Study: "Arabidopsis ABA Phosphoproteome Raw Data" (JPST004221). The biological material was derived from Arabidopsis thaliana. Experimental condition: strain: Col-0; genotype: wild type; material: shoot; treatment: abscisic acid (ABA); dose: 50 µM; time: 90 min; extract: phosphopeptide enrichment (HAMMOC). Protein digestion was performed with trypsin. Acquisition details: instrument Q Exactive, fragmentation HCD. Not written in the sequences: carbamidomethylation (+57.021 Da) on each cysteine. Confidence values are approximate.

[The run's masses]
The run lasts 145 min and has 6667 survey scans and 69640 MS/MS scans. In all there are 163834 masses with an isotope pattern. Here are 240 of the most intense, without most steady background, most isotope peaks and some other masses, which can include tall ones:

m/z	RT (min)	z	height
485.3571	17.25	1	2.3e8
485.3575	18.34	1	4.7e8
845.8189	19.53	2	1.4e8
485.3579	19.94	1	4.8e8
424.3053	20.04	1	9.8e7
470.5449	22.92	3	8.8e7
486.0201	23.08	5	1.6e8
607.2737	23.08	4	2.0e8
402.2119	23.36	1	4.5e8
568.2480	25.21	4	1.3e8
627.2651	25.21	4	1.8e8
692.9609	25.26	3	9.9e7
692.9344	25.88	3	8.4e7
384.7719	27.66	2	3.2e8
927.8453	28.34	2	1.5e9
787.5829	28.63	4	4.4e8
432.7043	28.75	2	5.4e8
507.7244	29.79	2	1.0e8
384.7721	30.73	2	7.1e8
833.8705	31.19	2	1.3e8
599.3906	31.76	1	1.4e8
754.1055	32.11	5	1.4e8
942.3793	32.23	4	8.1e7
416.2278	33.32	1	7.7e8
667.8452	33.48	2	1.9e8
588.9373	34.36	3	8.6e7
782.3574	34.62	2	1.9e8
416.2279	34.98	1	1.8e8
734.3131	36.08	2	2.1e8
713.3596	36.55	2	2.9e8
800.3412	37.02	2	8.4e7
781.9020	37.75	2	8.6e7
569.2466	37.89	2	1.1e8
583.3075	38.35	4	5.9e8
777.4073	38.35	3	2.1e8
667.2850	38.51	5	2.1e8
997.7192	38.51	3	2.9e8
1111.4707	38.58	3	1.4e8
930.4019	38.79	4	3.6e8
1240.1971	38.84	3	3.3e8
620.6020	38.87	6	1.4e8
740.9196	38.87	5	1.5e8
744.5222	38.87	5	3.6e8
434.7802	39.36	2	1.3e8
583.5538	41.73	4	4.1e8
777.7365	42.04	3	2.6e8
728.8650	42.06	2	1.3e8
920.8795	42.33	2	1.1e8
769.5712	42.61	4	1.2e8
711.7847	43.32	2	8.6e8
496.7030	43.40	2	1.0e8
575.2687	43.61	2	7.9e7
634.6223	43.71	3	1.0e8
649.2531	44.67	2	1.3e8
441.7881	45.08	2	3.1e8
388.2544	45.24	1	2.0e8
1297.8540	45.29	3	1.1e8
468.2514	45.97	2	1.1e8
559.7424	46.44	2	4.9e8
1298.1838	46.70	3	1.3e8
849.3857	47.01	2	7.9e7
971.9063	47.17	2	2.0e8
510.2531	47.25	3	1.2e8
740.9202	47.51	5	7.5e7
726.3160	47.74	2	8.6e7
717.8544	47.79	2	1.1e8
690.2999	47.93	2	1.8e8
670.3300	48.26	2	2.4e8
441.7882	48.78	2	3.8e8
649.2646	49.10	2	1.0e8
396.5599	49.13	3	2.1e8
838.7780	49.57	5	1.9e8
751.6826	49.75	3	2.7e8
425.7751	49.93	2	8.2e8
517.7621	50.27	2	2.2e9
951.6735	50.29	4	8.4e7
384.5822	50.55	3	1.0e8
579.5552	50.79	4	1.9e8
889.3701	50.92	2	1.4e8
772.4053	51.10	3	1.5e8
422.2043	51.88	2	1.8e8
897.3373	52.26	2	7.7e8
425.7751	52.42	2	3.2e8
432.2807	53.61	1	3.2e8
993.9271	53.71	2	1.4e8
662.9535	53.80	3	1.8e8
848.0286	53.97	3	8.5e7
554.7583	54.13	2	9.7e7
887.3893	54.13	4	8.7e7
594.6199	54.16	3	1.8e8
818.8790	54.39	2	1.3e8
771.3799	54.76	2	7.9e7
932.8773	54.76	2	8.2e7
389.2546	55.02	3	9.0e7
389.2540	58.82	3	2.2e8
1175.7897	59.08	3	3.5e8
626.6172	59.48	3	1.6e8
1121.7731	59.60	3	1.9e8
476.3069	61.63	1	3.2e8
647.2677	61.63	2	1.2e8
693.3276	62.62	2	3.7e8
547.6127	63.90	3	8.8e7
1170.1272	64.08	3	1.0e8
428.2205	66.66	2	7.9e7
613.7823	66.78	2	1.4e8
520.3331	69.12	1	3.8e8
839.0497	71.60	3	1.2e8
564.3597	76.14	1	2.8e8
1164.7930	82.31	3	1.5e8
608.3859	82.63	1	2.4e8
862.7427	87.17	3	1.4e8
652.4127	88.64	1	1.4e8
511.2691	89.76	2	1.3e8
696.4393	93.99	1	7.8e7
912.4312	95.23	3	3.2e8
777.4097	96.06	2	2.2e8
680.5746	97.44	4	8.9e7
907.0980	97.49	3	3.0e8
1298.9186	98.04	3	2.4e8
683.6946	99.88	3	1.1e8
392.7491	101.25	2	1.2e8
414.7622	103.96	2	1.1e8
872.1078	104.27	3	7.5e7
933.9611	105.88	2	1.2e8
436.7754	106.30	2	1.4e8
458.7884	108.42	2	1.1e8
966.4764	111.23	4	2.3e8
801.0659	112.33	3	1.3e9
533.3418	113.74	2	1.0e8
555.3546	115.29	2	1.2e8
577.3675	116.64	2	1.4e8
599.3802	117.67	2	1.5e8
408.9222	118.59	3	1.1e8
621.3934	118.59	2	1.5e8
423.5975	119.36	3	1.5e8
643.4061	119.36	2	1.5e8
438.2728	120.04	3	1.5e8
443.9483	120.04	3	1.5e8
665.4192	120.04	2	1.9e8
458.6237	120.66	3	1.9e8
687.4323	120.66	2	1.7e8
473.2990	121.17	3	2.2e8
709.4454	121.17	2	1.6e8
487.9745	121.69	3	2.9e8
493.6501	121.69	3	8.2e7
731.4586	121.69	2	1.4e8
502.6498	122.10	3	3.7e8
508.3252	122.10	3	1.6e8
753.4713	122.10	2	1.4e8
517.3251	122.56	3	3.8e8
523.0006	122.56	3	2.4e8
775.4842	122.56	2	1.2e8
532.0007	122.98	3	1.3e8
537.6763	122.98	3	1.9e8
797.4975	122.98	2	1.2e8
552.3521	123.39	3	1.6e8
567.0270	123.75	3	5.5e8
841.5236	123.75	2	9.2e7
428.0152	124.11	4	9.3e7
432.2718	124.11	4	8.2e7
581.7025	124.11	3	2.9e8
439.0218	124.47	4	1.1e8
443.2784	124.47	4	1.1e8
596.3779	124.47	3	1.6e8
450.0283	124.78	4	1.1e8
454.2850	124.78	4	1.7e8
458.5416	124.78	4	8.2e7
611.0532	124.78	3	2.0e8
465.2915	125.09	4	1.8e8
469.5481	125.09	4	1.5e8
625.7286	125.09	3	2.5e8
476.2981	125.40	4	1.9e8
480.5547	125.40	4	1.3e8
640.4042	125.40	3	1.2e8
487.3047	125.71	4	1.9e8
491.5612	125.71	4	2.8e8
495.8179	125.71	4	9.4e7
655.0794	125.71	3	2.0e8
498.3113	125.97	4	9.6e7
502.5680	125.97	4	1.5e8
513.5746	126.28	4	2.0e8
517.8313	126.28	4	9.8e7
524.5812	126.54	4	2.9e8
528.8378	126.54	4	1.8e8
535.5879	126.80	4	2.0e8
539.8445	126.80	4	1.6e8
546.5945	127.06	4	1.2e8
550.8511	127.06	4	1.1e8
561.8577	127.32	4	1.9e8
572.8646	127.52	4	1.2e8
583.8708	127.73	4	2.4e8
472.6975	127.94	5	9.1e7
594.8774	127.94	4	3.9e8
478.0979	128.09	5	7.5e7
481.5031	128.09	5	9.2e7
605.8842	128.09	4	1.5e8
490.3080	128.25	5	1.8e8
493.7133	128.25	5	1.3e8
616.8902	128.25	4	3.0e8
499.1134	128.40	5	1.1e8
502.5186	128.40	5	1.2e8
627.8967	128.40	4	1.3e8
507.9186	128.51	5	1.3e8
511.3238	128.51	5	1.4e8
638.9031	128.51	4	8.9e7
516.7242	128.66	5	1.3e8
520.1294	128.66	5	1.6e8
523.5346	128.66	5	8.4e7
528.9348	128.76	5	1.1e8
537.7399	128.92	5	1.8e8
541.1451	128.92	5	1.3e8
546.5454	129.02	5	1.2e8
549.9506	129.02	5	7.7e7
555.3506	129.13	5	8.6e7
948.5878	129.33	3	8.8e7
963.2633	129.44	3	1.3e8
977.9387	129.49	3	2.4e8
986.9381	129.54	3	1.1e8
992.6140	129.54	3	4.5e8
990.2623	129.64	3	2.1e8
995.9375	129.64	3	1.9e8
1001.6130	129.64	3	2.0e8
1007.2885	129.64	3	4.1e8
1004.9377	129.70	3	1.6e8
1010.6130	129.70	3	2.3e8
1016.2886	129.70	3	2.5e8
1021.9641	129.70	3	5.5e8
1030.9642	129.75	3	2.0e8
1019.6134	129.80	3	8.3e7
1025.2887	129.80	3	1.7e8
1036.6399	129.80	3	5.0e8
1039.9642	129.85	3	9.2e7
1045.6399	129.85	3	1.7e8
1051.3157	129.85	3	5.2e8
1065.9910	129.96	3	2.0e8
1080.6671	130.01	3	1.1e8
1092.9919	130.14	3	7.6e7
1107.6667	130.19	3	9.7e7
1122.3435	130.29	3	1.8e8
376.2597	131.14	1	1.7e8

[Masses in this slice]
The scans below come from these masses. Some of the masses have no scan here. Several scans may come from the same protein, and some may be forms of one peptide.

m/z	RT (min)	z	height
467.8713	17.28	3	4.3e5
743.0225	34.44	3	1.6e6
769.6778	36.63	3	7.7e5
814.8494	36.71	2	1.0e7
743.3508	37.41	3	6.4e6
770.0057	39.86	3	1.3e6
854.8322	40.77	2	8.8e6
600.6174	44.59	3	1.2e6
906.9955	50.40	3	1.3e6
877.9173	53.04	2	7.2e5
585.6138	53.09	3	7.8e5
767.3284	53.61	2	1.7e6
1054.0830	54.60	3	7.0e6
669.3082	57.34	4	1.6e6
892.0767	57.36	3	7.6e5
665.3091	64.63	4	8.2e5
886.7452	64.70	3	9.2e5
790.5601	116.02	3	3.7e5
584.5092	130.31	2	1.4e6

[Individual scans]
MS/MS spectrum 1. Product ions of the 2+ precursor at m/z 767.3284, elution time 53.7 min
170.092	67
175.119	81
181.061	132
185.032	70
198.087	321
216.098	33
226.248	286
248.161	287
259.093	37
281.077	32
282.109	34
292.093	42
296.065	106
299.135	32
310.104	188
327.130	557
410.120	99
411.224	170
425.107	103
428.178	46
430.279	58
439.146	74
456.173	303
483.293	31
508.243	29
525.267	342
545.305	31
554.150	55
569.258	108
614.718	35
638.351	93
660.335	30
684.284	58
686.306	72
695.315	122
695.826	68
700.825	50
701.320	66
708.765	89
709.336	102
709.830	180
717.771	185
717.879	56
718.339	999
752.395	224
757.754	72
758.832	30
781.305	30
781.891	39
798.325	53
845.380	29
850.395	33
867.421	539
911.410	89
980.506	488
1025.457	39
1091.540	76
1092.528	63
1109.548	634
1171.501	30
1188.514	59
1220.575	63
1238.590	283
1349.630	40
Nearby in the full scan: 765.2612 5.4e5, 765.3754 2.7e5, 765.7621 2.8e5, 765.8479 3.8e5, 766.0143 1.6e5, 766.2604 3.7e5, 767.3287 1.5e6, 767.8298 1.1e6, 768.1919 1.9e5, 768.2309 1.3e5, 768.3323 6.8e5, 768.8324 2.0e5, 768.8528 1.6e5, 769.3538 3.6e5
Possible sequences: {"S[+79.9663]QEELDNINYTK": 0.99}
Protein: Protein CROWDED NUCLEI 3 (CRWN3, Q9CA42)
Identified fragments: b2-H3PO4 198.087 | y2 248.161 | EE internal 259.093 | b2 296.065 | b3-H3PO4 327.130 | y3 411.224 | b3 425.107 | b4-H3PO4 456.173 | y4-NH3 508.243 | y4 525.267 | b4 554.150 | b5-H3PO4 569.258 | y5 638.351 | b6-H3PO4 684.284 | parent-H3PO4++ 718.339 | y6 752.395 | b7-H3PO4 798.325 | y7-NH3 850.395 | y7 867.421 | b8-H3PO4 911.410 | y8 980.506 | b9-H3PO4 1025.457 | y9-H2O 1091.540 | y9-NH3 1092.528 | y9 1109.548 | b10-H3PO4 1188.514 | y10-H2O 1220.575 | y10 1238.590 | y11-NH3 1349.630

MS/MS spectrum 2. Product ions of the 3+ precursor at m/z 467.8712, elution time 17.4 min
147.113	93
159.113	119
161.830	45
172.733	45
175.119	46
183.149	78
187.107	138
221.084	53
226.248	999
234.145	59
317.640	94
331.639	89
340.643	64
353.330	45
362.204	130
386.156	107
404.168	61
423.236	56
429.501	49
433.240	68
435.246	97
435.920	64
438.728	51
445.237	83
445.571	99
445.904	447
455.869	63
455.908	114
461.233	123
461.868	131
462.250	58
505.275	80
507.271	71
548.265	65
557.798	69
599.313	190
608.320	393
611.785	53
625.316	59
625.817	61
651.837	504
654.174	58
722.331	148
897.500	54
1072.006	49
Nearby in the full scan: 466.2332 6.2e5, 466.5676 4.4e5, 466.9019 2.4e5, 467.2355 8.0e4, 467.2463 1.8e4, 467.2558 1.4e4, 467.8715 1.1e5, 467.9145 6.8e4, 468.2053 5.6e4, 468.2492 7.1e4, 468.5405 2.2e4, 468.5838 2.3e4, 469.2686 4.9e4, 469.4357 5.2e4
Possible sequences: none found

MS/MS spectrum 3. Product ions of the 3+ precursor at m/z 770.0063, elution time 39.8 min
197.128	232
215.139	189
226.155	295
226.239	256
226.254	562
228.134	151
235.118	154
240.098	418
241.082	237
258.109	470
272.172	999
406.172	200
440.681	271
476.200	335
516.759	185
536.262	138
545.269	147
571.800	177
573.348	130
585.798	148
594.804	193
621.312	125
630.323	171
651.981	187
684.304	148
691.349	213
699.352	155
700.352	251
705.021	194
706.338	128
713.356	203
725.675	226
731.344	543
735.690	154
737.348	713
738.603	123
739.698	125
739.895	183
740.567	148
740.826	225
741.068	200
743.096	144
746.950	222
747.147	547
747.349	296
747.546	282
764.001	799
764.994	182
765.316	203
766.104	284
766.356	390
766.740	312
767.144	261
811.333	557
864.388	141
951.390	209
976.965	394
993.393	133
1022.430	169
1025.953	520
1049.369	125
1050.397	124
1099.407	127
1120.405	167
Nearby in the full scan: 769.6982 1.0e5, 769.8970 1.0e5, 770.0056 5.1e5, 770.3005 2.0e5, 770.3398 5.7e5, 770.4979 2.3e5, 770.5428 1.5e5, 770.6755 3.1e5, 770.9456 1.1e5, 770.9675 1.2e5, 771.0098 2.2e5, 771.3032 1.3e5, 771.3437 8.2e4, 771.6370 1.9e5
Possible sequences: {"EQPKPHLSN[+0.9840]GVAAS[+79.9663]PTS[+79.9663]SSPR": 0.90}
Protein: Binding protein (SMEK1, F4JC31)
Identified fragments: PK internal 226.155 | GVA internal 228.134 | PH internal 235.118 | b2-H2O 240.098 | b2-NH3 241.082 | b2 258.109 | y2 272.172 | y7++ 406.172 | y8-H3PO4++ 440.681 | y9-H3PO4++ 476.200 | b9++ 516.759 | b10-H2O++ 536.262 | b10++ 545.269 | PKPHL internal 573.348 | b11-H2O++ 585.798 | b11++ 594.804 | b12-H2O++ 621.312 | b12++ 630.323 | y19+++ 684.304 | b6-H2O 699.352 | y7-H3PO4 713.356 | parent-H3PO4+++ 737.348 | b14-NH3++ 740.826 | parent-H2O+++ 764.001 | y7 811.333 | y17-H3PO4++ 864.388 | y9-H3PO4 951.390 | y19-H3PO4++ 976.965 | y10-H3PO4 1022.430 | y19++ 1025.953 | y9 1049.369 | y10 1120.405

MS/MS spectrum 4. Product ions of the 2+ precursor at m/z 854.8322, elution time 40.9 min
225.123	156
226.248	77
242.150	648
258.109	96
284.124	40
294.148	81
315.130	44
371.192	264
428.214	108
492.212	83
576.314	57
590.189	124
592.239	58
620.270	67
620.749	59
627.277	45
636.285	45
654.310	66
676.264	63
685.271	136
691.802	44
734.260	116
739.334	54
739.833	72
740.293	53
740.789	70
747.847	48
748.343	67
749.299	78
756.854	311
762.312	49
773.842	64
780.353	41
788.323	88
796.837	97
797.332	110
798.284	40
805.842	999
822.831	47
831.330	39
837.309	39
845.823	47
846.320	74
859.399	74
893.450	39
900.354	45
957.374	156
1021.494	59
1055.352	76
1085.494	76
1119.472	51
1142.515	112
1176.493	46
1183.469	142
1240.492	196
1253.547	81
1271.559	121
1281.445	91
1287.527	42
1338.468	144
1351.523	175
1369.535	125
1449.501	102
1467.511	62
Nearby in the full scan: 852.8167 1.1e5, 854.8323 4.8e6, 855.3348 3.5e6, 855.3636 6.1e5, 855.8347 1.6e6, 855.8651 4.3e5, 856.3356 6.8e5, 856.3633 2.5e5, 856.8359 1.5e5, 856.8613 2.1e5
Possible sequences: {"IQEGPEGS[+79.9663]LQS[+79.9663]EM[+15.9949]K": 0.99}
Protein: Protein CROWDED NUCLEI 3 (CRWN3, Q9CA42)
Identified fragments: b2-NH3 225.123 | b2 242.150 | QE internal 258.109 | EGP internal 284.124 | y2 294.148 | QEG internal 315.130 | b3 371.192 | b4 428.214 | y4-H3PO4 492.212 | y4 590.189 | y10-H3PO4++ 592.239 | y5-H3PO4 620.270 | y11-H3PO4++ 620.749 | b6 654.310 | y12-H3PO4++ 685.271 | y12++ 734.260 | y13-H3PO4++ 749.299 | b8-H3PO4 780.353 | y13++ 798.284 | parent-H3PO4++ 805.842 | parent-CH4SO++ 822.831 | y6 831.330 | parent-H2O++ 845.823 | parent-NH3++ 846.320 | y7-H3PO4 900.354 | y8-H3PO4 957.374 | b10-H3PO4 1021.494 | y8 1055.352 | b10 1119.472 | y10-H3PO4 1183.469 | y11-H3PO4 1240.492 | y10 1281.445 | y11 1338.468 | y12-H3PO4 1369.535 | y12-H2O 1449.501 | y12 1467.511

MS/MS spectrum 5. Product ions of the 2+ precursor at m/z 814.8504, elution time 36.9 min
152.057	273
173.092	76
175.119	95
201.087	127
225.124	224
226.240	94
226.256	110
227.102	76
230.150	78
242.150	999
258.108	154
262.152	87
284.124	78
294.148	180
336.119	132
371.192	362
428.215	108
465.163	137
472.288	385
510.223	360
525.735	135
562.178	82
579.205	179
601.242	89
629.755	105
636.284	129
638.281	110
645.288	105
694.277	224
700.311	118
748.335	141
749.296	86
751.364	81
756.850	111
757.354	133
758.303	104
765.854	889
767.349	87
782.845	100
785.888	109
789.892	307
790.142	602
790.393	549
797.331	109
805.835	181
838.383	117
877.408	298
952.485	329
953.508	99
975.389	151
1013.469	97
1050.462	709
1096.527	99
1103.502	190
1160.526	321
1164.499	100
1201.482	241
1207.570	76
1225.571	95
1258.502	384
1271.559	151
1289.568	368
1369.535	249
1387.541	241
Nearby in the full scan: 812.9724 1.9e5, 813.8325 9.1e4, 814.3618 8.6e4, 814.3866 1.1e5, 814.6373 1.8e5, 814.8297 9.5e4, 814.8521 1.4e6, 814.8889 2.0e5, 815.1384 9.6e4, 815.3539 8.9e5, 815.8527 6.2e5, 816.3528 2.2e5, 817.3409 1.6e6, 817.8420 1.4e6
Relative to scan 4, this peptide measures about 79.96 Da lighter. The peaks in common include scan 4's b2, b3, b4 and y2. Moved by the same mass: that scan's y4 to 510.223, y6 to 751.364, y8 to 975.389, y10 to 1201.482, y11 to 1258.502.
Possible sequences: {"IQEGPEGS[+79.9663]LQSEM[+15.9949]K": 0.99}
Protein: Protein CROWDED NUCLEI 3 (CRWN3, Q9CA42)
Identified fragments: b2-NH3 225.124 | PE internal 227.102 | y2-CH4SO 230.150 | b2 242.150 | QE internal 258.108 | EGP internal 284.124 | y2 294.148 | b3 371.192 | b4 428.215 | y4 510.223 | y10++ 601.242 | y11++ 629.755 | y5 638.281 | y12-H3PO4++ 645.288 | y12++ 694.277 | y13-H2O++ 749.296 | y6 751.364 | y13++ 758.303 | parent-H3PO4++ 765.854 | parent-CH4SO++ 782.845 | parent-H2O++ 805.835 | y8-H3PO4 877.408 | y8 975.389 | y10-H3PO4 1103.502 | y11-H3PO4 1160.526 | y10 1201.482 | y11 1258.502 | y12-H3PO4 1289.568 | y12-H2O 1369.535 | y12 1387.541

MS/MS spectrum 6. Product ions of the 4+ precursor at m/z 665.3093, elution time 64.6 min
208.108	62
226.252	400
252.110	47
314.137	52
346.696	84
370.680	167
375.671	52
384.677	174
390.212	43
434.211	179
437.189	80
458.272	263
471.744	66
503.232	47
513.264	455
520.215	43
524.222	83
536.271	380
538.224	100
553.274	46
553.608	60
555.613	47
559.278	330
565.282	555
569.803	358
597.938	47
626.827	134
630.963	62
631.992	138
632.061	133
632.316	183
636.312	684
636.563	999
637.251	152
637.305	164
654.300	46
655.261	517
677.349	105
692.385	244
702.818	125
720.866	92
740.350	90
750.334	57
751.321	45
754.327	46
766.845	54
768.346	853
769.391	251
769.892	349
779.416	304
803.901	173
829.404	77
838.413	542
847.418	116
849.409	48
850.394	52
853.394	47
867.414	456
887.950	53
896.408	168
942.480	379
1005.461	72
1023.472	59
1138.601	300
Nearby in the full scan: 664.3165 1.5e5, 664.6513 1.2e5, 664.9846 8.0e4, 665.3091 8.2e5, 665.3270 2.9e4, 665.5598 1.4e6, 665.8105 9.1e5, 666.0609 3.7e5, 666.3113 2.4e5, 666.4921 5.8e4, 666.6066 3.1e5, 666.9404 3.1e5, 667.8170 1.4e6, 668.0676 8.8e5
Possible sequences: {"GGHNASMIVSS[+79.9663]PSTNPVYSPHPSVR": 0.98}
Protein: Uncharacterized protein (C24_LOCUS7997, A0A5S9WZ03)
Identified fragments: b3 252.110 | y6++ 346.696 | b8-H2O++ 375.671 | b8++ 384.677 | y7++ 390.212 | b9++ 434.211 | b5 437.189 | y4 458.272 | y8++ 471.744 | y14+++ 513.264 | b6 524.222 | y10++ 569.803 | y16+++ 597.938 | y11++ 626.827 | y17+++ 630.963 | b7-H2O 637.251 | b7 655.261 | y12++ 677.349 | y6 692.385 | y13++ 720.866 | a8 740.350 | b8-H2O 750.334 | b8-NH3 751.321 | b8 768.346 | y14++ 769.391 | y14++ 13C 769.892 | y7 779.416 | y15-H3PO4++ 803.901 | y16-H3PO4++ 847.418 | b9-H2O 849.409 | b9-NH3 850.394 | b9 867.414 | y16++ 896.408 | y8 942.480 | b11-H3PO4 1023.472 | y10 1138.601

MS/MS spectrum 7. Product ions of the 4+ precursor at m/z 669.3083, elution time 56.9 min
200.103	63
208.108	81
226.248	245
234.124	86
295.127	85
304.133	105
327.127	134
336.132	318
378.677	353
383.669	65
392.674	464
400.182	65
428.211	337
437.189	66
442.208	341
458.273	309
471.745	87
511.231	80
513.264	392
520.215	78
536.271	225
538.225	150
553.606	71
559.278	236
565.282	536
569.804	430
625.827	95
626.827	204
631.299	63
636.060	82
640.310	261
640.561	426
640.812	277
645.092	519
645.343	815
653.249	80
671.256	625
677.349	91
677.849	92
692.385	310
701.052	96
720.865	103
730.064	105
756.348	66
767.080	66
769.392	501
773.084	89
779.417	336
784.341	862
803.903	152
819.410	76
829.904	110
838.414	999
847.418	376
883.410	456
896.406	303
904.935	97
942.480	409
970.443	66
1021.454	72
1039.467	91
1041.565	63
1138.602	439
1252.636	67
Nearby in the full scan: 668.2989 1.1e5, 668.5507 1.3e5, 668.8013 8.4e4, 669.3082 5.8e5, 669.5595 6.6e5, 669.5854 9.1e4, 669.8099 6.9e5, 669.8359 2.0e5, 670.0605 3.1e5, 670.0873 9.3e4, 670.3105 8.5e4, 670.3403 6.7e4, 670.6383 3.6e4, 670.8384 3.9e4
Compared with scan 6, this peptide measures about 16.00 Da heavier. Recurring here: that scan's y10, y10++, y11++, y12++, y13++, y14++, y14+++ and y16++. Moved by the same mass, divided by the ion's charge: that scan's b7 to 671.256, b8 to 784.341, b8++ to 392.674, b9 to 883.410, b9++ to 442.208.
Possible sequences: {"GGHNASM[+15.9949]IVSS[+79.9663]PSTNPVYSPHPSVR": 0.98}
Protein: Uncharacterized protein (C24_LOCUS7997, A0A5S9WZ03)
Identified fragments: b7-H2O++ 327.127 | b7++ 336.132 | b8-H2O++ 383.669 | b8++ 392.674 | PSTN internal 400.182 | b5 437.189 | b9++ 442.208 | y4 458.273 | y8++ 471.745 | y14+++ 513.264 | y10++ 569.804 | y11++ 626.827 | b7-H2O 653.249 | b7 671.256 | y12++ 677.349 | y12++ 13C 677.849 | y6 692.385 | y13++ 720.865 | a8 756.348 | y14++ 769.392 | y7 779.417 | b8 784.341 | y15-H3PO4++ 803.903 | b9-CH4SO 819.410 | y16-H3PO4++ 847.418 | b9 883.410 | y16++ 896.406 | y8 942.480 | b10 970.443 | b11-H3PO4 1039.467 | y10 1138.602 | y11 1252.636

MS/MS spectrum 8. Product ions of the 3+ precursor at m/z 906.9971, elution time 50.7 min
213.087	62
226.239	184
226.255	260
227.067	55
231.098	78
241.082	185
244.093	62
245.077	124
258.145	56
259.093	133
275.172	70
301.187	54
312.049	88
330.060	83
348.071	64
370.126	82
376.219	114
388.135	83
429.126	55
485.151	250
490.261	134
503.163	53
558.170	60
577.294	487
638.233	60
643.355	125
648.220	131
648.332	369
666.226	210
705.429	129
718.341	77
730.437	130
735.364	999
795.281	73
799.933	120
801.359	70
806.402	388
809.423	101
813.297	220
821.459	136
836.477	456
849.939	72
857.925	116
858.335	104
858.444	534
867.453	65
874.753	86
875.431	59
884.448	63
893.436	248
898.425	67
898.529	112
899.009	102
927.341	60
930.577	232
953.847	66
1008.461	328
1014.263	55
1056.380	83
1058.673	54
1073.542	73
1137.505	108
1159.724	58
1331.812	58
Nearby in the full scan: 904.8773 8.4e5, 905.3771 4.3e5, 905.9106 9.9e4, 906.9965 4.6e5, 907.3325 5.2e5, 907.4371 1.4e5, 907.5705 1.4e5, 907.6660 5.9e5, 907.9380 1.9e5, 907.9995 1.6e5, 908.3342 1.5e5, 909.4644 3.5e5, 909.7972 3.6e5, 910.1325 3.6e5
Possible sequences: {"EEEDYFNEDS[+79.9663]DEEDSASASNTQK": 0.99}
Protein: Binding protein (SMEK1, F4JC31)
Identified fragments: ED-H2O internal 227.067 | a2 231.098 | b2-H2O 241.082 | NE internal 244.093 | ED internal 245.077 | y2-NH3 258.145 | b2 259.093 | y2 275.172 | b3-H2O 370.126 | y3 376.219 | b3 388.135 | b4-H2O 485.151 | y4 490.261 | b4 503.163 | y5 577.294 | a5 638.233 | b5-H2O 648.220 | y6 648.332 | b5 666.226 | y7-NH3 718.341 | y7 735.364 | b6-H2O 795.281 | y8 806.402 | b6 813.297 | y9-H2O 875.431 | y9 893.436 | b7 927.341 | y17++ 953.847 | y10 1008.461 | b8 1056.380 | y11 1137.505

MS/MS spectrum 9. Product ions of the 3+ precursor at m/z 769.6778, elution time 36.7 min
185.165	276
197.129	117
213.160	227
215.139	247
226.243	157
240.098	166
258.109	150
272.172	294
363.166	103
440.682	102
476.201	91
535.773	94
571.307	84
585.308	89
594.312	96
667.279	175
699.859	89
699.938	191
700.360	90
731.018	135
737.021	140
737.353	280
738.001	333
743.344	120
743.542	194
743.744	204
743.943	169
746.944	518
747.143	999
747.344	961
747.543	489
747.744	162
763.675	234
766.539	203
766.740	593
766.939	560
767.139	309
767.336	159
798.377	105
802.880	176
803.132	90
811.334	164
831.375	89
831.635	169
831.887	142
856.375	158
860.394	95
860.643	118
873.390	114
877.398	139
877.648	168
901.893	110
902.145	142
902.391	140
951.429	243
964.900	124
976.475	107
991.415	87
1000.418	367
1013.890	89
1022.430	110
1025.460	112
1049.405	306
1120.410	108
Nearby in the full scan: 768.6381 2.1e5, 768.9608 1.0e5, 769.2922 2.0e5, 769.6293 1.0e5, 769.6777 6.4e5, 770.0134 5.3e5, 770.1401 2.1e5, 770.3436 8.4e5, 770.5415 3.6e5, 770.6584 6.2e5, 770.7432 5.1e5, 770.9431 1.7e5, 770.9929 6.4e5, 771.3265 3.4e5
Relative to scan 3, this peptide measures about 0.99 Da lighter. Recurring here: that scan's b2, y2, y7 and y10. Moved by the same mass, divided by the ion's charge: that scan's b11++ to 594.312, y19++ to 1025.460.
Possible sequences: {"EQPKPHLSNGVAAS[+79.9663]PTSSS[+79.9663]PR": 0.55, "EQPKPHLSNGVAAS[+79.9663]PTSS[+79.9663]SPR": 0.15, "EQPKPHLSNGVAAS[+79.9663]PTS[+79.9663]SSPR": 0.15, "EQPKPHLSNGVAAS[+79.9663]PT[+79.9663]SSSPR": 0.05}
The doubt is over which residue is modified.
Protein: Binding protein (SMEK1, F4JC31)
Identified fragments under the best match: b2-H2O 240.098 | b2 258.109 | y2 272.172 | y8-H3PO4++ 440.682 | y9-H3PO4++ 476.201 | b10-H2O++ 535.773 | b11-H2O++ 585.308 | b11++ 594.312 | b14-H3PO4++ 699.859 | b14-H3PO4++ 13C 700.360 | parent-H3PO4+++ 737.021 | parent-H3PO4+++ 13C 737.353 | parent-H2O+++ 763.675 | y7 811.334 | y19-H3PO4++ 976.475 | y10-H3PO4 1022.430 | y19++ 1025.460 | y10 1120.410

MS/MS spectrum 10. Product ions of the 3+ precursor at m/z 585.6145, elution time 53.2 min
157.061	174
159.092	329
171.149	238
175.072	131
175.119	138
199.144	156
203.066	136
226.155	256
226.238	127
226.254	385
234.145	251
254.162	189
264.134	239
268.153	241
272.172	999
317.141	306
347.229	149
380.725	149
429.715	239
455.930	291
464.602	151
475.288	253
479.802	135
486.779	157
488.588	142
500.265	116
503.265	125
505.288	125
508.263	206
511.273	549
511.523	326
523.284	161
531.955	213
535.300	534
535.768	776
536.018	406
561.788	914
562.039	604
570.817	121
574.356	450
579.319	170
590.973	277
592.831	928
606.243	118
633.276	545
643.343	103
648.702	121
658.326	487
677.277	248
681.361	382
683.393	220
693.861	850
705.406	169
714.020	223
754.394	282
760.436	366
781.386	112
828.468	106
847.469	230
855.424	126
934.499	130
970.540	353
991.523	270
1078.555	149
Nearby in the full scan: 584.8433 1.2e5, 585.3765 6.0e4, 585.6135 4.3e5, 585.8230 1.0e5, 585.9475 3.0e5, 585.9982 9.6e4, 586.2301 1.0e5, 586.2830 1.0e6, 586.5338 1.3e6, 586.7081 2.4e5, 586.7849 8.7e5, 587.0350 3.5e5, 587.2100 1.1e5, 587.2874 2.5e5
Possible sequences: {"RPAS[+79.9663]NASGSSWVQLSK": 0.99}
Protein: BSD domain-containing protein (AN1_LOCUS7699, A0A654ESF4)
Identified fragments: imm W 159.092 | y2 234.145 | b2 254.162 | y3 347.229 | y6++ 380.725 | y4 475.288 | b5-H3PO4 508.263 | y5 574.356 | b5 606.243 | b6 677.277 | y6 760.436 | y7 847.469 | y8 934.499 | y9 991.523 | y10 1078.555

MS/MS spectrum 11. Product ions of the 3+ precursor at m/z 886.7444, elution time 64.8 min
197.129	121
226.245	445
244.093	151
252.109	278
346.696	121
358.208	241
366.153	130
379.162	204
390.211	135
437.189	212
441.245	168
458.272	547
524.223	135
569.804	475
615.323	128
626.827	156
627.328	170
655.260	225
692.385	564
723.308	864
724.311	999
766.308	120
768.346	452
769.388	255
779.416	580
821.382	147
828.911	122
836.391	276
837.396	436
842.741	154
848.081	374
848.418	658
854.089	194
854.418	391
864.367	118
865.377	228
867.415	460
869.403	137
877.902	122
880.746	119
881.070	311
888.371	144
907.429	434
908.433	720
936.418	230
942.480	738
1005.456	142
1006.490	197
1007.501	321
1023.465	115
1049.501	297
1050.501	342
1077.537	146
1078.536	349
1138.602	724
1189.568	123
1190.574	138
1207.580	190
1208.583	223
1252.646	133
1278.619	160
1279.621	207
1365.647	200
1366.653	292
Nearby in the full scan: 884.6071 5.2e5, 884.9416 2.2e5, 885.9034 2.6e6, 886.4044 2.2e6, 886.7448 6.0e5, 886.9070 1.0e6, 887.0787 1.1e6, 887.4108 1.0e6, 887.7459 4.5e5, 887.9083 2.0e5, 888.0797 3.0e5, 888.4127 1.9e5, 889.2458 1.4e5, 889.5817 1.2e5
Same neutral mass as scan 6, in a different charge state and at about the same time. Recurring here: scan 6's y6++, y7, y7++, y8, y10, y10++, y11++ and y14++.
Possible sequences: {"GGHNASMIVSS[+79.9663]PSTNPVYSPHPSVR": 0.75, "GGHNASMIVS[+79.9663]SPSTNPVYSPHPSVR": 0.20}
The doubt is over which residue is modified.
Protein: Uncharacterized protein (C24_LOCUS7997, A0A5S9WZ03)
Identified fragments under the best match: b3 252.109 | y6++ 346.696 | b4 366.153 | y7++ 390.211 | b5 437.189 | y4-NH3 441.245 | y4 458.272 | b6 524.223 | y10++ 569.804 | y11++ 626.827 | y11++ 13C 627.328 | b7 655.260 | y6 692.385 | b8 768.346 | y14++ 769.388 | y7 779.416 | parent-H3PO4+++ 854.089 | parent-H3PO4+++ 13C 854.418 | b9 867.415 | parent-H2O+++ 880.746 | parent-NH3+++ 881.070 | y8 942.480 | b11-H3PO4 1023.465 | y10 1138.602 | y11 1252.646

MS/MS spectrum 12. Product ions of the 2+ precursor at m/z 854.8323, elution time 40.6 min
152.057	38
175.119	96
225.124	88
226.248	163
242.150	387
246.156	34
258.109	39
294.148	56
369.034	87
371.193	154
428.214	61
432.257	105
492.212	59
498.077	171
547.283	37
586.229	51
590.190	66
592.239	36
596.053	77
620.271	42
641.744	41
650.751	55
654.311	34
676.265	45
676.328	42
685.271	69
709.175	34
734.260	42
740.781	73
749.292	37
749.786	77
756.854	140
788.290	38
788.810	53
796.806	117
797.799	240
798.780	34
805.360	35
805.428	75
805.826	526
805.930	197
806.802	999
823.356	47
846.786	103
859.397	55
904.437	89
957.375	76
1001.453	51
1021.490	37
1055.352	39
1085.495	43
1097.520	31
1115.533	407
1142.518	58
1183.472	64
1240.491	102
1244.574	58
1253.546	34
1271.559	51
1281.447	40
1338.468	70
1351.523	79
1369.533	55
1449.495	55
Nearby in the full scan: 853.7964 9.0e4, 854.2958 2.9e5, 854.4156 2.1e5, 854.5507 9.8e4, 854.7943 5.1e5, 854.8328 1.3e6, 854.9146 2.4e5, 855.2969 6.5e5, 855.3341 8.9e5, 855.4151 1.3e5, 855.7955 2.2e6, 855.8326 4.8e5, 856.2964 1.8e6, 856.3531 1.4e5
The same precursor as scan 4 and at about the same time. The peaks in common include that scan's b4, b6, y2, y4, y8, y10, y11 and y12++.
Possible sequences: {"IQEGPEGS[+79.9663]LQS[+79.9663]EM[+15.9949]K": 0.99}
Protein: Protein CROWDED NUCLEI 3 (CRWN3, Q9CA42)
Identified fragments: b2-NH3 225.124 | b2 242.150 | y2 294.148 | b3 371.193 | b4 428.214 | y4-H3PO4 492.212 | y4 590.190 | y10-H3PO4++ 592.239 | y5-H3PO4 620.271 | b6 654.311 | y12-H3PO4++ 685.271 | y12++ 734.260 | y8-H3PO4 957.375 | b10-H3PO4 1021.490 | y8 1055.352 | y10-H3PO4 1183.472 | y11-H3PO4 1240.491 | y10 1281.447 | y11 1338.468 | y12-H3PO4 1369.533 | y12-H2O 1449.495

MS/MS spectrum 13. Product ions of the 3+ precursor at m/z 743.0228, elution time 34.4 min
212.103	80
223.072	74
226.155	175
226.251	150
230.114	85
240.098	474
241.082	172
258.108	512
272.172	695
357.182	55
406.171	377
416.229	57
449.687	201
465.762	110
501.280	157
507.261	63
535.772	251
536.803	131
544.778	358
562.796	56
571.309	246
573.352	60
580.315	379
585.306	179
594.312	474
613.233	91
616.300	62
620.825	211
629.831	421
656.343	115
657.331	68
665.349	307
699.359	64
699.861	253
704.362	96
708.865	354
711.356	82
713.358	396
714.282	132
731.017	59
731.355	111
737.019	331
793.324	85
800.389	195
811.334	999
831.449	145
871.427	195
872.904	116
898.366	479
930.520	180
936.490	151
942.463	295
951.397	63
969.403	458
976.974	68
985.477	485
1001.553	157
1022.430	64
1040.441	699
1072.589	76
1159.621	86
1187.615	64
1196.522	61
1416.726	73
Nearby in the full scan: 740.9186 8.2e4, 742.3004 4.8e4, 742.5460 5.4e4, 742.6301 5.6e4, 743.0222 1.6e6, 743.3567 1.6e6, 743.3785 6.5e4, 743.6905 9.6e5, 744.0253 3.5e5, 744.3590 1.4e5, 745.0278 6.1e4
Relative to scan 3, this peptide measures about 80.95 Da lighter. The peaks in common include scan 3's b2, y2, y7 and y7++. Moved by the same mass, divided by the ion's charge: that scan's y19++ to 985.477.
Possible sequences: {"EQPKPHLSNGVAASPTSSS[+79.9663]PR": 0.90, "EQPKPHLSNGVAASPTS[+79.9663]SSPR": 0.05, "EQPKPHLSNGVAASPTSS[+79.9663]SPR": 0.05}
The doubt is over which residue is modified.
Protein: Binding protein (SMEK1, F4JC31)
Identified fragments under the best match: PK internal 226.155 | a2 230.114 | b2-H2O 240.098 | b2-NH3 241.082 | b2 258.108 | y2 272.172 | y7-H3PO4++ 357.182 | y7++ 406.171 | y8++ 449.687 | b9-H2O++ 507.261 | b10-H2O++ 535.772 | b10++ 544.778 | PKPHL internal 573.352 | b5 580.315 | b11-H2O++ 585.306 | b11++ 594.312 | y5 613.233 | y6-H3PO4 616.300 | b12-H2O++ 620.825 | b12++ 629.831 | b13-H2O++ 656.343 | b13++ 665.349 | b6-H2O 699.359 | b14-H2O++ 699.861 | b14++ 708.865 | y7-H3PO4 713.358 | y6 714.282 | parent-H2O+++ 737.019 | y7-H2O 793.324 | y8-H3PO4 800.389 | y7 811.334 | y9-H3PO4 871.427 | y17++ 872.904 | y8 898.366 | y19-H3PO4++ 936.490 | y10-H3PO4 942.463 | y9-H2O 951.397 | y9 969.403 | y19-NH3++ 976.974 | y19++ 985.477 | y10-H2O 1022.430 | y10 1040.441 | a11 1159.621 | b11 1187.615 | y12 1196.522 | b14 1416.726

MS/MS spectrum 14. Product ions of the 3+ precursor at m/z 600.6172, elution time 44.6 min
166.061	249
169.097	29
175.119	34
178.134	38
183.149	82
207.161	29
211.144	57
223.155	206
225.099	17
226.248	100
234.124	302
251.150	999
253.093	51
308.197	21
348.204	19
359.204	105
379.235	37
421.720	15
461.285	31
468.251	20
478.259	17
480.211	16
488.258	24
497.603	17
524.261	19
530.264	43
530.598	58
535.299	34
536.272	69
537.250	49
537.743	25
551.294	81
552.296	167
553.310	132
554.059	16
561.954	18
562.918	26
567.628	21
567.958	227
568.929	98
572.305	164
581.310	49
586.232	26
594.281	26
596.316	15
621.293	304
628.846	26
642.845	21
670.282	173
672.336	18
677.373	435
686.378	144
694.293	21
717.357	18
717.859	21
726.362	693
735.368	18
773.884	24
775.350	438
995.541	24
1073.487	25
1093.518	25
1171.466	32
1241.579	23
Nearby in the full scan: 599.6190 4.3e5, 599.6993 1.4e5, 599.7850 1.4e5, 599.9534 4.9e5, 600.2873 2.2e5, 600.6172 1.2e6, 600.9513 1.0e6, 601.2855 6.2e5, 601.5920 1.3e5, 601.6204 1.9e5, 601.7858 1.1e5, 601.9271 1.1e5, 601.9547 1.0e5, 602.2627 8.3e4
Possible sequences: {"LHPLPAPGS[+79.9663]RPAS[+79.9663]PSR": 0.99}
Protein: AUGMIN subunit 8 (AUG8, Q9SUH5)
Identified fragments: PA internal 169.097 | y1 175.119 | PL-CO internal 183.149 | PL internal 211.144 | a2 223.155 | b2 251.150 | PLP internal 308.197 | b3 348.204 | y3 359.204 | PLPA internal 379.235 | b4 461.285 | y10-H3PO4++ 537.250 | y15+++ 562.918 | parent-H3PO4+++ 567.958 | y10++ 586.232 | y6-H3PO4 596.316 | y12-H3PO4++ 621.293 | y12++ 670.282 | b13-H3PO4++ 672.336 | y6 694.293 | y14-H3PO4++ 726.362 | y14++ 775.350 | y10-H3PO4 1073.487 | y10 1171.466 | y12-H3PO4 1241.579

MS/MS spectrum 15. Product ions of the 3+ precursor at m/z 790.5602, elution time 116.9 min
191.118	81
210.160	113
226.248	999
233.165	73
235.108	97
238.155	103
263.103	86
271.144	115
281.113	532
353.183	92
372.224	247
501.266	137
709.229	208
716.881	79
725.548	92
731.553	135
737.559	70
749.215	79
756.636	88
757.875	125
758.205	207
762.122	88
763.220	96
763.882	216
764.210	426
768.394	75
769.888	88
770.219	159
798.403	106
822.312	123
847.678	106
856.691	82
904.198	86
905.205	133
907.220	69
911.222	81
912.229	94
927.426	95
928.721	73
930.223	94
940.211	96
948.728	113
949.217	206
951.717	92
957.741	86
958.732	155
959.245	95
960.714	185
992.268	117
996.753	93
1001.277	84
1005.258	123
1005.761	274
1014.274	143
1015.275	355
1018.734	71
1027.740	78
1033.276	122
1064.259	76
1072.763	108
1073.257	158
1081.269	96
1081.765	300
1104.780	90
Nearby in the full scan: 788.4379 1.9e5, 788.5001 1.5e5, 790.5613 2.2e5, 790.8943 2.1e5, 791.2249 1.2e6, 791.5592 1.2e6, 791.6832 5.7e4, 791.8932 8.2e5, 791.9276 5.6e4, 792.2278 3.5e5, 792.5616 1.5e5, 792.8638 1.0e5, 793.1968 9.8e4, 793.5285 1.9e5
Possible sequences: no reliable match

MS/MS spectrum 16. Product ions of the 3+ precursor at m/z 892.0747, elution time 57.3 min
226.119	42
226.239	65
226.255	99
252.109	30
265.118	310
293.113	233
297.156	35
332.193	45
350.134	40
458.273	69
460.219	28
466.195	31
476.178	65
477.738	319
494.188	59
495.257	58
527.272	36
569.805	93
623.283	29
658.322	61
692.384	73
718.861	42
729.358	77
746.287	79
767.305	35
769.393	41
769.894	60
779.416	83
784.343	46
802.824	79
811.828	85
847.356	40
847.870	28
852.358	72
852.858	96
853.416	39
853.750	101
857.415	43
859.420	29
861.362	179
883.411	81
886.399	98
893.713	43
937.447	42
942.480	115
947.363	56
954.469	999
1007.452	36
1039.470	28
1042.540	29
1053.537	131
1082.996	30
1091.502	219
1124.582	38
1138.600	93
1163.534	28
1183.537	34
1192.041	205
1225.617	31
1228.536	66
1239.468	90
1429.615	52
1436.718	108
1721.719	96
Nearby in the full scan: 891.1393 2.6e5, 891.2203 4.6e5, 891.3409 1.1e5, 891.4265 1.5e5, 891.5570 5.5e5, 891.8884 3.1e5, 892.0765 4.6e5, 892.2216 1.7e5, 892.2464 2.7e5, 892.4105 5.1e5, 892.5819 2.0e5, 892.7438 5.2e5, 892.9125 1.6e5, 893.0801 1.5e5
The same neutral mass as scan 7, in a different charge state and at about the same time. The peaks in common include that scan's b9, y4, y6, y7, y8, y10, y10++ and y14++.
Possible sequences: {"GGHNASM[+15.9949]IVSS[+79.9663]PSTNPVYSPHPSVR": 0.70, "GGHNASM[+15.9949]IVS[+79.9663]SPSTNPVYSPHPSVR": 0.15}
The doubt is over which residue is modified.
Protein: Uncharacterized protein (C24_LOCUS7997, A0A5S9WZ03)
Identified fragments under the best match: b3 252.109 | y4 458.273 | y10++ 569.805 | y6 692.384 | y14++ 769.393 | y14++ 13C 769.894 | y7 779.416 | b8 784.343 | parent-H3PO4+++ 859.420 | b9 883.411 | parent-NH3+++ 886.399 | y8 942.480 | b11-H3PO4 1039.470 | y10 1138.600

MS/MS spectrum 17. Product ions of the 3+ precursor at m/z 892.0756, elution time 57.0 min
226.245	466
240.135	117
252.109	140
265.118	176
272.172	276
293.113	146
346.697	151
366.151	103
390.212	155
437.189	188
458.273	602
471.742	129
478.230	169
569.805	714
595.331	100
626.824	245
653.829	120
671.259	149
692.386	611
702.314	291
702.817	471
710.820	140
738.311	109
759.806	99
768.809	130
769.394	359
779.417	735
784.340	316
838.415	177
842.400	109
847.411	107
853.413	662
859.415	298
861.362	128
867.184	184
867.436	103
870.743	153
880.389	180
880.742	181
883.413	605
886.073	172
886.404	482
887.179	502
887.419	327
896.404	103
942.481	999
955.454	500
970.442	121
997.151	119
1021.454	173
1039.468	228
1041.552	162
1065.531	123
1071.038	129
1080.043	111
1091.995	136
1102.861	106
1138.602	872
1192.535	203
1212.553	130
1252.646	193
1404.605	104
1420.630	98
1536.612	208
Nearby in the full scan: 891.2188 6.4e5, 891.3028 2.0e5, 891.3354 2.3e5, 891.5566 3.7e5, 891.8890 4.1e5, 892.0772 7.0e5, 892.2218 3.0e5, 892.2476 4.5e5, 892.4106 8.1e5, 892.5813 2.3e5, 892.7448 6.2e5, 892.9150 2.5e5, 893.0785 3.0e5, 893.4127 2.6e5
Same neutral mass as scan 7, at another charge and at about the same time. Recurring here: that scan's y8, y8++, y10, y10++, y11, y11++, y14++ and y16++.
Possible sequences: {"GGHNASM[+15.9949]IVSS[+79.9663]PSTNPVYSPHPSVR": 0.98}
Protein: Uncharacterized protein (C24_LOCUS7997, A0A5S9WZ03)
Identified fragments: b3 252.109 | y6++ 346.697 | b4 366.151 | y7++ 390.212 | b5 437.189 | y4 458.273 | y8++ 471.742 | y10++ 569.805 | y5 595.331 | y11++ 626.824 | b7 671.259 | y6 692.386 | b15-H2O++ 759.806 | b15++ 768.809 | y14++ 769.394 | y7 779.417 | b8 784.340 | y16-H3PO4++ 847.411 | parent-H3PO4+++ 859.415 | parent-CH4SO+++ 870.743 | b9 883.413 | parent-H2O+++ 886.073 | parent-NH3+++ 886.404 | y16++ 896.404 | y8 942.481 | b10 970.442 | b11-H3PO4 1039.468 | y9 1041.552 | y10 1138.602 | y11 1252.646 | b15 1536.612

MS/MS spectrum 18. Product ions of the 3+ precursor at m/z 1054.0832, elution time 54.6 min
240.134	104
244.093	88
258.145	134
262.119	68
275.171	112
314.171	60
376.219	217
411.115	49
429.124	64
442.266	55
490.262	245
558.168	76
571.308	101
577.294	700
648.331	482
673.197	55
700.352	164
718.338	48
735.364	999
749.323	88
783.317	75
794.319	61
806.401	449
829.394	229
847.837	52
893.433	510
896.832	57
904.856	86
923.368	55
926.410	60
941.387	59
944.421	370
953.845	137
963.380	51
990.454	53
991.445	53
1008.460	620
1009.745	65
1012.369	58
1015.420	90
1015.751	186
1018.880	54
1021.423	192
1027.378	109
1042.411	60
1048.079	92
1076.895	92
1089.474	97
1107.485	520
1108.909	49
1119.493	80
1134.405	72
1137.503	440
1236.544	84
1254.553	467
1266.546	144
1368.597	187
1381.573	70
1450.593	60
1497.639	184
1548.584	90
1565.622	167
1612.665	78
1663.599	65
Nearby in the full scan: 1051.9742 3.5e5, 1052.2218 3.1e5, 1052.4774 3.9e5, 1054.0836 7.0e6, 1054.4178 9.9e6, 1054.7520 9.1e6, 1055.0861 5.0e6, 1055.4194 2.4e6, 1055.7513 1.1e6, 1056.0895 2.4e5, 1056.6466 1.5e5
Against scan 8, the neutral mass is about 441.26 Da heavier. Shared peaks include scan 8's y5, y6, y7, y8, y9, y10, y11 and y17++. Shifted by that mass: scan 8's b2 to 700.352 (b6 here), b3 to 829.394 (b7 here), b4 to 944.421 (b8 here), b5 to 1107.485 (b9 here), b6 to 1254.553 (b10 here).
Possible sequences: {"ALEKEEEDYFNEDS[+79.9663]DEEDSASASNTQK": 0.99}
Protein: Binding protein (SMEK1, F4JC31)
Identified fragments: NE internal 244.093 | y2-NH3 258.145 | FN internal 262.119 | y2 275.171 | b3 314.171 | y3 376.219 | b4 442.266 | y4 490.262 | b5 571.308 | y5 577.294 | y6 648.331 | b6 700.352 | y7-NH3 718.338 | y7 735.364 | b12++ 749.323 | y15-H3PO4++ 783.317 | y8 806.401 | b7 829.394 | y16-H3PO4++ 847.837 | y9 893.433 | y16++ 896.832 | y17-H3PO4++ 904.856 | b8-H2O 926.410 | b8 944.421 | y17++ 953.845 | b16-H3PO4++ 963.380 | y10-H2O 990.454 | y10 1008.460 | b16++ 1012.369 | parent-H3PO4+++ 1021.423 | y18++ 1027.378 | parent-H2O+++ 1048.079 | b17++ 1076.895 | b9-H2O 1089.474 | b9 1107.485 | y19++ 1108.909 | y11-H2O 1119.493 | b18++ 1134.405 | y11 1137.503 | b10-H2O 1236.544 | b10 1254.553 | y12 1266.546 | b11 1368.597 | y13 1381.573 | y14-H3PO4 1450.593 | b12 1497.639 | y14 1548.584 | y15-H3PO4 1565.622 | b13 1612.665 | y15 1663.599

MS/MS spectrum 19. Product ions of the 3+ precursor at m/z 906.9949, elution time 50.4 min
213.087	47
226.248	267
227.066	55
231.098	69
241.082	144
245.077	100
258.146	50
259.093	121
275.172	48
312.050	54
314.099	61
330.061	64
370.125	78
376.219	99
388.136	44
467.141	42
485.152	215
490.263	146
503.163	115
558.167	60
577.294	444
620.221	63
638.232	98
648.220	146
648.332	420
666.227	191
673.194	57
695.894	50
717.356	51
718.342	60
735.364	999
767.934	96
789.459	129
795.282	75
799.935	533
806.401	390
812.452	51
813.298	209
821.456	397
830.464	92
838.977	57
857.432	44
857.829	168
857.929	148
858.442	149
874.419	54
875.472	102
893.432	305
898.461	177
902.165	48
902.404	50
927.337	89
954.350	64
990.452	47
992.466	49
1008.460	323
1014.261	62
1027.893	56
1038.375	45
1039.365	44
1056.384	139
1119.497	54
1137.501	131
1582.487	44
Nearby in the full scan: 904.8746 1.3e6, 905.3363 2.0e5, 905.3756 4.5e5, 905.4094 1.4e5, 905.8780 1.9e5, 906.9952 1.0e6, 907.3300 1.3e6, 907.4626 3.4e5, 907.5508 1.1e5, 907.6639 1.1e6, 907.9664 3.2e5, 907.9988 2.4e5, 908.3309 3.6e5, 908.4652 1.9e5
Same precursor as scan 8 and at about the same time. The peaks in common include scan 8's y4, y5, y6, y7, y8, y9, y10 and y11.
Possible sequences: {"EEEDYFNEDS[+79.9663]DEEDSASASNTQK": 0.99}
Protein: Binding protein (SMEK1, F4JC31)
Identified fragments: ED-H2O internal 227.066 | a2 231.098 | b2-H2O 241.082 | ED internal 245.077 | y2-NH3 258.146 | b2 259.093 | y2 275.172 | b3-H2O 370.125 | y3 376.219 | b3 388.136 | b4-H2O 485.152 | y4 490.263 | b4 503.163 | y5 577.294 | a5 638.232 | b5-H2O 648.220 | y6 648.332 | b5 666.227 | y7-H2O 717.356 | y7-NH3 718.342 | y7 735.364 | b6-H2O 795.282 | y8 806.401 | b6 813.298 | y9 893.432 | b7 927.337 | y10-H2O 990.452 | y10 1008.460 | b8-H2O 1038.375 | b8 1056.384 | y11-H2O 1119.497 | y11 1137.501 | b12 1582.487

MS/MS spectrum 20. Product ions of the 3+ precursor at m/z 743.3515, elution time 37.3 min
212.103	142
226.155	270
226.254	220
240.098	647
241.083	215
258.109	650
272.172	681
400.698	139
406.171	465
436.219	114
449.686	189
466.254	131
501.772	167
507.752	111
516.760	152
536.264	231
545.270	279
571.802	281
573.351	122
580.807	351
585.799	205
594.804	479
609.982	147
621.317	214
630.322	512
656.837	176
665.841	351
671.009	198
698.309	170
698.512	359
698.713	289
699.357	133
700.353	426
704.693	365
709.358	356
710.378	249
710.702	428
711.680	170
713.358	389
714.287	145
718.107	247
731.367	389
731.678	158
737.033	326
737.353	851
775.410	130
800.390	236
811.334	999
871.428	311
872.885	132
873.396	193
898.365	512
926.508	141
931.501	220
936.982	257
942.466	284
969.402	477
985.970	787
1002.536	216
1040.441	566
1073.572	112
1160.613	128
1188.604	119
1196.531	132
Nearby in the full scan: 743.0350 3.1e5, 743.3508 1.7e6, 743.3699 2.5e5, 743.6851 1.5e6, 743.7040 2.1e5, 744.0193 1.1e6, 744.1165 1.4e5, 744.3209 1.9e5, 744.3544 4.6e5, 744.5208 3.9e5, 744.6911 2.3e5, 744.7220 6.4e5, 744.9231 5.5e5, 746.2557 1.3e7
Against scan 3, the neutral mass is about 79.96 Da lighter. Recurring here: that scan's b2, b9++, b10++, b11++, b12++, y2, y7 and y7++. Moved by the same mass, divided by the ion's charge: that scan's y9 to 969.402, y10 to 1040.441, y19++ to 985.970.
Possible sequences: {"EQPKPHLSN[+0.9840]GVAASPTS[+79.9663]SSPR": 0.90}
Protein: Binding protein (SMEK1, F4JC31)
Identified fragments: PK internal 226.155 | b2-H2O 240.098 | b2-NH3 241.083 | b2 258.109 | y2 272.172 | y8-H3PO4++ 400.698 | y7++ 406.171 | y9-H3PO4++ 436.219 | y8++ 449.686 | b9-H2O++ 507.752 | b9++ 516.760 | b10-H2O++ 536.264 | b10++ 545.270 | PKPHL internal 573.351 | b11-H2O++ 585.799 | b11++ 594.804 | b12-H2O++ 621.317 | b12++ 630.322 | b13-H2O++ 656.837 | b13++ 665.841 | b6-H2O 699.357 | b14++ 709.358 | y7-H3PO4 713.358 | y6 714.287 | parent-H2O+++ 737.353 | y8-H3PO4 800.390 | y7 811.334 | y9-H3PO4 871.428 | y17++ 873.396 | y8 898.365 | y19-H3PO4++ 936.982 | y10-H3PO4 942.466 | y9 969.402 | y19++ 985.970 | y10 1040.441 | a11 1160.613 | b11 1188.604 | y12 1196.531

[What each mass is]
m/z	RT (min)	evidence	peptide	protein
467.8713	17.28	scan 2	unassigned	-
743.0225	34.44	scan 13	EQPKPHLSNGVAASPTSSS[+79.9663]PR (site uncertain)	SMEK1
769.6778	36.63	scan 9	EQPKPHLSNGVAAS[+79.9663]PTSSS[+79.9663]PR (site uncertain)	SMEK1
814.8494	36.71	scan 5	IQEGPEGS[+79.9663]LQSEM[+15.9949]K	CRWN3
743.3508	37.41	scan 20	EQPKPHLSN[+0.9840]GVAASPTS[+79.9663]SSPR	SMEK1
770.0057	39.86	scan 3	EQPKPHLSN[+0.9840]GVAAS[+79.9663]PTS[+79.9663]SSPR	SMEK1
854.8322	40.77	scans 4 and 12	IQEGPEGS[+79.9663]LQS[+79.9663]EM[+15.9949]K	CRWN3
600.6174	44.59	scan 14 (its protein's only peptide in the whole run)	LHPLPAPGS[+79.9663]RPAS[+79.9663]PSR	AUG8 (rests on one peptide)
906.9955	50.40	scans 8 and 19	EEEDYFNEDS[+79.9663]DEEDSASASNTQK	SMEK1
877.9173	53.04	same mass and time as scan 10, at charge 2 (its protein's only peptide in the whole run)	RPAS[+79.9663]NASGSSWVQLSK	BSD domain-containing protein (A0A654ESF4) (rests on one peptide)
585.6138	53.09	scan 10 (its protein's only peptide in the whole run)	RPAS[+79.9663]NASGSSWVQLSK	BSD domain-containing protein (A0A654ESF4) (rests on one peptide)
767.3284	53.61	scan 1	S[+79.9663]QEELDNINYTK	CRWN3
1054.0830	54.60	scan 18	ALEKEEEDYFNEDS[+79.9663]DEEDSASASNTQK	SMEK1
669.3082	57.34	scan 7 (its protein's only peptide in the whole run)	GGHNASM[+15.9949]IVSS[+79.9663]PSTNPVYSPHPSVR	Uncharacterized protein (A0A5S9WZ03) (rests on one peptide)
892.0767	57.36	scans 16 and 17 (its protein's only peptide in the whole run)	GGHNASM[+15.9949]IVSS[+79.9663]PSTNPVYSPHPSVR	Uncharacterized protein (A0A5S9WZ03) (rests on one peptide)
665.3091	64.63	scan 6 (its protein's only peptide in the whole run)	GGHNASMIVSS[+79.9663]PSTNPVYSPHPSVR	Uncharacterized protein (A0A5S9WZ03) (rests on one peptide)
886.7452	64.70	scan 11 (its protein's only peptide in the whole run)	GGHNASMIVSS[+79.9663]PSTNPVYSPHPSVR (site uncertain)	Uncharacterized protein (A0A5S9WZ03) (rests on one peptide)
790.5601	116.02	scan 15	unassigned	-
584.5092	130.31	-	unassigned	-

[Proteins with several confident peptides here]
- Scans 1, 4, 5 and 12: 2 peptides of Protein CROWDED NUCLEI 3 (CRWN3, Q9CA42). These scans cover residues 636-647 and 836-849 of its 1085 residues.
- Scans 3, 8, 9, 13, 18, 19 and 20: 3 peptides of Binding protein (SMEK1, F4JC31). These scans cover residues 673-699 and 709-729 of its 886 residues.